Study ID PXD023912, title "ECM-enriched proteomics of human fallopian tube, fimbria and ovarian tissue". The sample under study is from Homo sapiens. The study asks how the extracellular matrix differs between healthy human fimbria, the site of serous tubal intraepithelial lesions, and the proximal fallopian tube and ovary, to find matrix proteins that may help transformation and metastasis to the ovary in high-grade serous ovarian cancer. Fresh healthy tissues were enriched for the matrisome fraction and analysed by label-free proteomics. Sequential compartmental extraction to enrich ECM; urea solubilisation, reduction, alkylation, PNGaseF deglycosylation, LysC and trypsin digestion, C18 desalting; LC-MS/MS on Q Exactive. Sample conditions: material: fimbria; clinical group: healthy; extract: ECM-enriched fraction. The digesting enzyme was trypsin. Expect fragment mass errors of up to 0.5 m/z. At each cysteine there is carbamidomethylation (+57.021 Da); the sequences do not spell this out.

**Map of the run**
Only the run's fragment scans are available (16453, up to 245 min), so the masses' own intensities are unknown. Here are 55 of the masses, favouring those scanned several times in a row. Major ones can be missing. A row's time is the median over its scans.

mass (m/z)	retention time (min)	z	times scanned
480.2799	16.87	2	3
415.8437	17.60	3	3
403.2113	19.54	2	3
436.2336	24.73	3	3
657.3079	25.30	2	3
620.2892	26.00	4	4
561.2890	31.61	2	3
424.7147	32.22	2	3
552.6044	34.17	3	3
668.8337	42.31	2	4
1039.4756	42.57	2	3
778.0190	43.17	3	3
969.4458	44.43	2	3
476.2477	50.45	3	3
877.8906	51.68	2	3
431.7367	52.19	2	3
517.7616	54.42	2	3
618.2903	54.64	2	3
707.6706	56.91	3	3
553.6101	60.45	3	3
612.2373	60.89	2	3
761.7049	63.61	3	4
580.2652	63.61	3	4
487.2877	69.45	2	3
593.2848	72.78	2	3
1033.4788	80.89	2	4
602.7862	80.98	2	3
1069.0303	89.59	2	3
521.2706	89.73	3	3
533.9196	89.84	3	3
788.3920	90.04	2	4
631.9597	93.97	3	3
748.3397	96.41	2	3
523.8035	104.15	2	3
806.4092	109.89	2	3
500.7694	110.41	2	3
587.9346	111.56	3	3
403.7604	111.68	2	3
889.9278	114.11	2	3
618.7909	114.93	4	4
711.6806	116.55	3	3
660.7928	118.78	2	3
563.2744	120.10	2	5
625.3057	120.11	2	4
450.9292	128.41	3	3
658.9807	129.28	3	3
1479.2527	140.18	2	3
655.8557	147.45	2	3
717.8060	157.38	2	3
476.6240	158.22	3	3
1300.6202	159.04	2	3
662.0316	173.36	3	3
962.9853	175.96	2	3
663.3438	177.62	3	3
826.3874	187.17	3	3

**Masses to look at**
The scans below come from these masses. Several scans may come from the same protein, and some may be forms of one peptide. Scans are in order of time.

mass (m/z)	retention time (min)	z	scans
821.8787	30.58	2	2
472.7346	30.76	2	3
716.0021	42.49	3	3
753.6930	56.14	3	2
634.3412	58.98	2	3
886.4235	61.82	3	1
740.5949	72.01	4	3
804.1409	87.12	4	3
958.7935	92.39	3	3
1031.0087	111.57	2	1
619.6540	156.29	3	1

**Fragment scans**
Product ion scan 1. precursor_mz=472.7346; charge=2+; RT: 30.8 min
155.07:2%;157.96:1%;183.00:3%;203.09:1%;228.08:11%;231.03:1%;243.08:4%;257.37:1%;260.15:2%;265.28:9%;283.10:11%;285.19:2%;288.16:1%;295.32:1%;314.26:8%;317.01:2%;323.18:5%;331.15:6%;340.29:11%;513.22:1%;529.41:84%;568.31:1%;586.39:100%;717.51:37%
Peak identities: 529.41 = y5; 265.28 = y5++; 586.39 = y6 +G; 717.51 = y7 +M; 228.08 = b3 +AGV; 331.15 = a4
Plausible peptides:
- AGVMGPP[+15.9949]GSR (tentative)

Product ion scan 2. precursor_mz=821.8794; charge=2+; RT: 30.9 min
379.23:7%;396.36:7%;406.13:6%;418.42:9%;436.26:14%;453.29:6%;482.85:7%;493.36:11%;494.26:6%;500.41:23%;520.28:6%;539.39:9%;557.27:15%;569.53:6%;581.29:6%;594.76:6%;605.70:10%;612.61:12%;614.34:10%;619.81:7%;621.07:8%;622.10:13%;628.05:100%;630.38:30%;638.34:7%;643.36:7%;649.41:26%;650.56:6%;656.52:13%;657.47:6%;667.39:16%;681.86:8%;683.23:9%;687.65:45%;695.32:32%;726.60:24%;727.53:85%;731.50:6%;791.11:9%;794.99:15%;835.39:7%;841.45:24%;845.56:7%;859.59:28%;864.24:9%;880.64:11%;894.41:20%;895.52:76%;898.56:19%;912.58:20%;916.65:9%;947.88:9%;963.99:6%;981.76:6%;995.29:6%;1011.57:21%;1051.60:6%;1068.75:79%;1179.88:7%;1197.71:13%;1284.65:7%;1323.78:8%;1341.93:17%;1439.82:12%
Peak identities: 630.38 = y6; 727.53 = y7 +P; 912.58 = y9 +QG; 1011.57 = y10 +V; 1068.75 = y11 +G; 1197.71 = y12 +E; 1284.65 = y13 +S; 1341.93 = y14 +G; 731.50 = b8; 859.59 = b9 +Q; 916.65 = b10 +G; 1439.82 = b15; 500.41 = y5-NH3; 895.52 = y9-NH3; 1051.60 = y11-NH3; 1179.88 = y12-H2O; 1323.78 = y14-H2O; 557.27 = b6-H2O; 614.34 = b7-H2O; 841.45 = b9-H2O; 898.56 = b10-H2O; 418.42 = a5
Plausible peptides:
- GP[+15.9949]MGSEGVQGPP[+15.9949]GQQGK (tentative)
- GPM[+15.9949]GSEGVQGPP[+15.9949]GQQGK (speculative)
Localization is not certain.

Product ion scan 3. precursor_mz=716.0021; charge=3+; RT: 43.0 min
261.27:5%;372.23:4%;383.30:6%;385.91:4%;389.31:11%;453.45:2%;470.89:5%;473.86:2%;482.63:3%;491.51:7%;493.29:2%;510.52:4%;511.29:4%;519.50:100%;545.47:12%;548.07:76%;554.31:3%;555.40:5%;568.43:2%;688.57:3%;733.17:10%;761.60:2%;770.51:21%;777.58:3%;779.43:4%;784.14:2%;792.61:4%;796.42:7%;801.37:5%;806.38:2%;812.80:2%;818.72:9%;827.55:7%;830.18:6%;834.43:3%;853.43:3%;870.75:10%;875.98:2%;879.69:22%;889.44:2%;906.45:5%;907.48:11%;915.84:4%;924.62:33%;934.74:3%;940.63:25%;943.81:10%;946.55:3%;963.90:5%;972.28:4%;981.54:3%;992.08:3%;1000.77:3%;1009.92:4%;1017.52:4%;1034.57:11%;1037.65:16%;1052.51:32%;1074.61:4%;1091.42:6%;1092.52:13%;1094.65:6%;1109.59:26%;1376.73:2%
Peak identities: 261.27 = y3 +GGK; 389.31 = y4 +Q; 545.47 = y6 +GV; 770.51 = y8 +PQ; 385.91 = y8++; 827.55 = y9 +G; 940.63 = y10 +P[+15.9949]; 470.89 = y10++; 1037.65 = y11 +P; 519.50 = y11++; 1094.65 = y12 +G; 548.07 = y12++; 733.17 = y16++; 818.72 = y18++ +GN; 875.98 = y19++ +D; 924.62 = y20++ +P; 511.29 = b6; 568.43 = b7 +G; 796.42 = b9 +NN; 853.43 = b10 +G; 1052.51 = b12 +AQ; 1109.59 = b13 +G; 555.40 = b13++; 1376.73 = b16 +PP[+15.9949]G; 879.69 = b20++; 943.81 = b21++ +Q; 493.29 = b6-H2O; 779.43 = b9-NH3; 906.45 = b11-H2O; 907.48 = b11-NH3; 1034.57 = b12-H2O; 1092.52 = b13-NH3; 870.75 = b20-H2O++
Plausible peptides:
- GAP[+15.9949]GPDGNNGAQGPP[+15.9949]GPQGVQGGK (fair)

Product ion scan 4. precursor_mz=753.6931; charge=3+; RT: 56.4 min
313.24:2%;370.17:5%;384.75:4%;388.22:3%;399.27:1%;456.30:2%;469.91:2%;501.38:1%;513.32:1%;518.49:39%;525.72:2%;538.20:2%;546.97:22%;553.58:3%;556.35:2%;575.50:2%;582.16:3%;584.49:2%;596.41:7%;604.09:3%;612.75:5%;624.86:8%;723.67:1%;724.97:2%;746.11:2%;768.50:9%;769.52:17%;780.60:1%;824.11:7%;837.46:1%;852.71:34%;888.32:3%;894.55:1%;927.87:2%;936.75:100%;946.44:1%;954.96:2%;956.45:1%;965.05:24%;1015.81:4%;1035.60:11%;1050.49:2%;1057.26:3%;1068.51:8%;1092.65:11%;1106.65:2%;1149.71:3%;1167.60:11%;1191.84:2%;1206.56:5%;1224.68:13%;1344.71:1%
Peak identities: 518.49 = y8++; 1149.71 = y9 +L; 624.86 = y10++ +V; 888.32 = y15++; 584.49 = b5; 768.50 = b7 +AI; 384.75 = b7++; 612.75 = b11++; 1057.26 = b18++; 1092.65 = b10-H2O; 546.97 = b10-H2O++; 1206.56 = b11-NH3
Plausible peptides:
- HAEM[+15.9949]VAIDQVLDWCRQSGK (tentative)

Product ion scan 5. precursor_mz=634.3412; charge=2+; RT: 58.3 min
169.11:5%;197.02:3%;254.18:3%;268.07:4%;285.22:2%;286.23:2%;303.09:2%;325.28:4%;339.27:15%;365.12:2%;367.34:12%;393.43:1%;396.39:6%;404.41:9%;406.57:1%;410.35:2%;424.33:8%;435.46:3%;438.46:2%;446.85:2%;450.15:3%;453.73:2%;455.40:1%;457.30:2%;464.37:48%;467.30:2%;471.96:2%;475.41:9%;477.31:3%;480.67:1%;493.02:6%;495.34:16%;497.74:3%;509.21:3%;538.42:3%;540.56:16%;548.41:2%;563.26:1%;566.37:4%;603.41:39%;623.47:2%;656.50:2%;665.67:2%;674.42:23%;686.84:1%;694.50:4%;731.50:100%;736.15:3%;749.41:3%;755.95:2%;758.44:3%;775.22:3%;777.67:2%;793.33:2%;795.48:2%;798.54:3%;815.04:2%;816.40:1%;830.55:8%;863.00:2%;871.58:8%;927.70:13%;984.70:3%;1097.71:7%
Peak identities: 404.41 = y4; 475.41 = y5 +A; 603.41 = y7 +AG; 674.42 = y8 +A; 731.50 = y9 +G; 830.55 = y10 +V; 927.70 = y11 +P; 464.37 = y11++; 984.70 = y12 +G; 493.02 = y12++; 1097.71 = y13 +P[+15.9949]; 285.22 = y3-H2O; 656.50 = y8-H2O; 540.56 = y13-H2O++; 566.37 = a7
Plausible peptides:
- GIP[+15.9949]GPVGAAGATGAR (fair)

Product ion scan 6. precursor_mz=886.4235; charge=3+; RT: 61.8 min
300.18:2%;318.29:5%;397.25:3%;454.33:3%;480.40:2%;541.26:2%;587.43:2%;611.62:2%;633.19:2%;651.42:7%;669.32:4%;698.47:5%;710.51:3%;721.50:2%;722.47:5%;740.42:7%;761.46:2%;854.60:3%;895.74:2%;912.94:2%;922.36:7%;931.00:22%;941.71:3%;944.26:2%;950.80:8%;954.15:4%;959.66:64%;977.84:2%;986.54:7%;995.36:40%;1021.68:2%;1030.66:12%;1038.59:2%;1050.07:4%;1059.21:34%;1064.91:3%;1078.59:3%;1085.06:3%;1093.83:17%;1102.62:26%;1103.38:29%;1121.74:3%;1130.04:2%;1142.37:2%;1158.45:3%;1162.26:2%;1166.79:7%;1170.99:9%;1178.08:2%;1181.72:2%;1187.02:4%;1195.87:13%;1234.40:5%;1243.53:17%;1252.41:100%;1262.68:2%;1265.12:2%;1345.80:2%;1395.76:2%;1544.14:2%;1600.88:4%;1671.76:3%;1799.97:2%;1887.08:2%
Peak identities: 318.29 = y3 +GNK; 587.43 = y6 +GPD; 854.60 = y9 +GPP[+15.9949]; 1038.59 = y11 +PS; 1395.76 = y15; 698.47 = y15++; 959.66 = y21++; 1030.66 = y23++ +AA; 1059.21 = y24++ +G; 1102.62 = y25++ +S; 1195.87 = y27++ +GE; 1252.41 = y28++ +P[+15.9949]; 454.33 = b5; 541.26 = b6 +S; 669.32 = b8 +GA; 740.42 = b9 +A; 1262.68 = b15; 1170.99 = b27++; 300.18 = y3-H2O; 1078.59 = y12-NH3; 1050.07 = y24-H2O++; 1093.83 = y25-H2O++; 722.47 = b9-H2O; 931.00 = b22++ or y20++; 995.36 = y22++ or b12; 1243.53 = y28-H2O++ or y28-NH3++
Plausible peptides:
- GPP[+15.9949]GESGAAGPTGPIGSRGPSGPP[+15.9949]GPDGNK (fair)

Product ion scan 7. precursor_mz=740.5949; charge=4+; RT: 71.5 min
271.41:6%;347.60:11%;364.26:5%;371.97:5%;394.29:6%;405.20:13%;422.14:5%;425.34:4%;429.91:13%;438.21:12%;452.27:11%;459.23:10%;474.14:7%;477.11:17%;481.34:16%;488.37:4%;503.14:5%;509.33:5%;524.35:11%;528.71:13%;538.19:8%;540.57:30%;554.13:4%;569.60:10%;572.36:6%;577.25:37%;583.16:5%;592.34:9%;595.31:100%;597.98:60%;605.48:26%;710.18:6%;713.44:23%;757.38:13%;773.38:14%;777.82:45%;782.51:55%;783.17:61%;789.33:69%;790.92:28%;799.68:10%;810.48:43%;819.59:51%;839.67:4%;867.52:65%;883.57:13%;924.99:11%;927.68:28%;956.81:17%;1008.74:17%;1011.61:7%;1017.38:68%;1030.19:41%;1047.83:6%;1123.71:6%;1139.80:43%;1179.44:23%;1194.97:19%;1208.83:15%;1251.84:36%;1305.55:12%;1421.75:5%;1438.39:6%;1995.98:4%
Peak identities: 757.38 = y8; 927.68 = y10 +P[+15.9949]G; 790.92 = y17++; 819.59 = y18++ +G; 883.57 = y19++ +Q; 956.81 = y20++ +F; 524.35 = b7; 595.31 = b8 +A; 1047.83 = b13; 597.98 = b14++ +F; 867.52 = b20++; 1017.38 = b23++ +P[+15.9949]GE; 1208.83 = y13-H2O; 528.71 = y6 or y11++
Plausible peptides:
- GPP[+15.9949]GAAGAP[+15.9949]GPQGFQGPAGEP[+15.9949]GEP[+15.9949]GQTGPAGAR (speculative)
- GPP[+15.9949]GAAGAP[+15.9949]GPQGFQGP[+15.9949]AGEPGEP[+15.9949]GQTGPAGAR (speculative)
Localization is not certain.

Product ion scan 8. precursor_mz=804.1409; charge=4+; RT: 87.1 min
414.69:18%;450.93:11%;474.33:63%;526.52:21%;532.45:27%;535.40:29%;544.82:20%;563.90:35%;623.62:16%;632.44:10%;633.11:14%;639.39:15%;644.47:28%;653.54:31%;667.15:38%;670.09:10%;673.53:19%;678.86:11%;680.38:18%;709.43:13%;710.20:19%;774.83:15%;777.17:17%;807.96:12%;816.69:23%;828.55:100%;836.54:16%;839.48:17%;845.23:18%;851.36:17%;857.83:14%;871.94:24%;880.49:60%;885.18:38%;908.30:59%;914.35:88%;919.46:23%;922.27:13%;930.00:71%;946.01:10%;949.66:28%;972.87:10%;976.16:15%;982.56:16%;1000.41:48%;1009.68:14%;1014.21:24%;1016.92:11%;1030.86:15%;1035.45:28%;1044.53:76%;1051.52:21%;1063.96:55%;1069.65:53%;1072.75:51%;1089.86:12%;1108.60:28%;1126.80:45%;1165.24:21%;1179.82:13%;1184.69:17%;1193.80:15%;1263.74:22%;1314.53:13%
Peak identities: 474.33 = y4; 644.47 = y6 +GL; 828.55 = y8 +PS; 1069.65 = y11 +PSG; 535.40 = y11++; 1126.80 = y12 +G; 563.90 = y12++; 919.46 = y21++; 976.16 = y22++ +P[+15.9949]; 1263.74 = b14; 632.44 = b14++; 816.69 = b18++; 845.23 = b19++ +G; 880.49 = b20++ +A; 930.00 = b21++ +V; 1044.53 = b24++ +GTA; 1165.24 = b27++ +GPS; 1193.80 = b28++ +G; 1314.53 = b31++ +PSG; 1184.69 = b28-H2O++; 949.66 = b22-H2O++ or b11
Plausible peptides:
- GPSGPP[+15.9949]GPDGNKGEP[+15.9949]GVVGAVGTAGPSGPSGLP[+15.9949]GER (speculative)

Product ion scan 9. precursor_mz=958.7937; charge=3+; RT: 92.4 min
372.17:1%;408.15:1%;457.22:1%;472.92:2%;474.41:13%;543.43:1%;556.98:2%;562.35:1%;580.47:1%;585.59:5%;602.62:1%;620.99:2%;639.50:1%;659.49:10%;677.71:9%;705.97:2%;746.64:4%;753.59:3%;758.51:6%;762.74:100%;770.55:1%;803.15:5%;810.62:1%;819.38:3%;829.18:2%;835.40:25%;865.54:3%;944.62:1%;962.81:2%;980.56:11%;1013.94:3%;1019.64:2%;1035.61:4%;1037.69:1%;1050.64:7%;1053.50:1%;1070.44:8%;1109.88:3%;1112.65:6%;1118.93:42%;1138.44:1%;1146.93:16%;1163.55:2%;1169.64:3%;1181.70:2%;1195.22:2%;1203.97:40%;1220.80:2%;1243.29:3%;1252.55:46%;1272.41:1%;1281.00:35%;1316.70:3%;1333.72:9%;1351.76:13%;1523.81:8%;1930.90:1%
Peak identities: 474.41 = y4; 659.49 = y6 +GK; 758.51 = y7 +V; 944.62 = y9 +GE; 472.92 = y9++; 1112.65 = y11 +PA; 556.98 = y11++; 1169.64 = y12 +G; 585.59 = y12++; 677.71 = y14++ +PS; 705.97 = y15++ +G; 1523.81 = y16 +P[+15.9949]; 762.74 = y16++; 1013.94 = y21++; 1070.44 = y22++ +P[+15.9949]; 1118.93 = y23++ +P; 1146.93 = y24++ +G; 1203.97 = y25++ +P[+15.9949]; 803.15 = y25+++; 1252.55 = y26++ +P; 835.40 = y26+++; 1281.00 = y27++ +G; 1181.70 = b12; 1351.76 = b14 +GL; 1930.90 = b21; 753.59 = y16-H2O++; 1109.88 = y23-H2O++; 1243.29 = y26-H2O++; 1035.61 = b11-H2O; 1163.55 = b12-H2O; 1333.72 = b14-H2O
Plausible peptides:
- GEQGPP[+15.9949]GPP[+15.9949]GFQGLP[+15.9949]GPSGPAGEVGKP[+15.9949]GER (fair)

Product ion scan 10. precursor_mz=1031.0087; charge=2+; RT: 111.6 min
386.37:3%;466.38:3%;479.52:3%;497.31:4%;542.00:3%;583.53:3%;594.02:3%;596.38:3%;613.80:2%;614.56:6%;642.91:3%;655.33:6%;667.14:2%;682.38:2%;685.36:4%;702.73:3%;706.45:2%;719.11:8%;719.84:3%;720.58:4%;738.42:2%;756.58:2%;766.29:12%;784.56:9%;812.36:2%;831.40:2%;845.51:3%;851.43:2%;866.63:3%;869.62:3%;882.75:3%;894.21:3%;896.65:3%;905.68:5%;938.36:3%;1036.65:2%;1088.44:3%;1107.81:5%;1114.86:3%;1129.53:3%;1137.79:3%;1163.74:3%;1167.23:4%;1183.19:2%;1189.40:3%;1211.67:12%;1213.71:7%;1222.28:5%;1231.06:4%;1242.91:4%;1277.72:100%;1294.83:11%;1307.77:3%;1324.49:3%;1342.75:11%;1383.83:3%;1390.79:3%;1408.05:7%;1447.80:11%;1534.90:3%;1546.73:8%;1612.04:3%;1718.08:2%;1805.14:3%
Peak identities: 719.11 = y7; 866.63 = y8 +F; 1036.65 = y10 +P[+15.9949]G; 1107.81 = y11 +A; 1277.72 = y13 +P[+15.9949]G; 1390.79 = y14 +L; 1447.80 = y15 +G; 1546.73 = y16 +V; 614.56 = b7; 784.56 = b9 +GL; 1342.75 = b15; 1612.04 = b18 +P[+15.9949]GV; 497.31 = b6-H2O; 596.38 = b7-H2O; 766.29 = b9-H2O; 756.58 = a9; 869.62 = a10
Plausible peptides:
- VGVSGDVGLP[+15.9949]GAP[+15.9949]GFP[+15.9949]GVAGM[+15.9949]R (tentative)

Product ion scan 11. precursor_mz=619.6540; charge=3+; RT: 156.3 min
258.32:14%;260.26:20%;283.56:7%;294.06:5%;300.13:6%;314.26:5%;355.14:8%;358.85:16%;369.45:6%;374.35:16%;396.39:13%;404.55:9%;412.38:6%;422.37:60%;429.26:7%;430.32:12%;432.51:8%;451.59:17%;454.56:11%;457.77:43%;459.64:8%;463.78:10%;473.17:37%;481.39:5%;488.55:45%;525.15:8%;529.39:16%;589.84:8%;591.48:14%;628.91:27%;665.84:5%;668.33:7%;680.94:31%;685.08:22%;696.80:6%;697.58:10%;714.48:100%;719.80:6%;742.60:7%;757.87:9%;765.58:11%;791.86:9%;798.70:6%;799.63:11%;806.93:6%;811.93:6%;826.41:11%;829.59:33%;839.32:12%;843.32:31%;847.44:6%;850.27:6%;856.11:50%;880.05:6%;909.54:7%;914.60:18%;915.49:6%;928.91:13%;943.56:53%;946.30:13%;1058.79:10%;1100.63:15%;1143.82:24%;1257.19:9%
Peak identities: 260.26 = y2 +LK; 374.35 = y3 +N; 488.55 = y4 +N; 829.59 = y7 +DIL; 943.56 = y8 +N; 1143.82 = y10 +EA; 473.17 = b4; 843.32 = b7 +LQE; 422.37 = b7++; 914.60 = b8 +A; 457.77 = b8++; 628.91 = b11++ +NDI; 742.60 = b13++ +LN; 799.63 = b14++ +N; 856.11 = b15++ +L; 355.14 = b3-NH3; 826.41 = b7-NH3; 697.58 = y6-NH3 or b6-NH3; 714.48 = y6 or b6; 915.49 = b8 iso1
Plausible peptides:
- [+43.0058]-GRDTLQEANDILNNLK (fair)

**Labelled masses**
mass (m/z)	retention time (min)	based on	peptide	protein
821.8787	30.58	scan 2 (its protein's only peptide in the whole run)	GP[+15.9949]MGSEGVQGPP[+15.9949]GQQGK (only a guess)	COL4A6, if the peptide is right (rests on one peptide)
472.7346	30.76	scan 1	AGVMGPP[+15.9949]GSR (only a guess)	COL1A2, if the peptide is right
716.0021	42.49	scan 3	GAP[+15.9949]GPDGNNGAQGPP[+15.9949]GPQGVQGGK (uncertain)	COL1A2, if the peptide is right
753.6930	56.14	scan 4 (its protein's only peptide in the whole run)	HAEM[+15.9949]VAIDQVLDWCRQSGK (only a guess)	ADAT2, if the peptide is right (rests on one peptide)
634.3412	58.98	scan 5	GIP[+15.9949]GPVGAAGATGAR (uncertain)	COL1A2, if the peptide is right
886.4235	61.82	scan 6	GPP[+15.9949]GESGAAGPTGPIGSRGPSGPP[+15.9949]GPDGNK (uncertain)	COL1A2, if the peptide is right
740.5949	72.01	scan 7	GPP[+15.9949]GAAGAP[+15.9949]GPQGFQGPAGEP[+15.9949]GEP[+15.9949]GQTGPAGAR (only a guess)	COL1A2, if the peptide is right
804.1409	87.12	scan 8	GPSGPP[+15.9949]GPDGNKGEP[+15.9949]GVVGAVGTAGPSGPSGLP[+15.9949]GER (only a guess)	COL1A2, if the peptide is right
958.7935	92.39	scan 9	GEQGPP[+15.9949]GPP[+15.9949]GFQGLP[+15.9949]GPSGPAGEVGKP[+15.9949]GER (uncertain)	COL1A2, if the peptide is right
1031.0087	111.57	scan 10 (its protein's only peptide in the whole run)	VGVSGDVGLP[+15.9949]GAP[+15.9949]GFP[+15.9949]GVAGM[+15.9949]R (only a guess)	COL4A6, if the peptide is right (rests on one peptide)
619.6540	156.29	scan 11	[+43.0058]-GRDTLQEANDILNNLK (uncertain)	LAMC1, if the peptide is right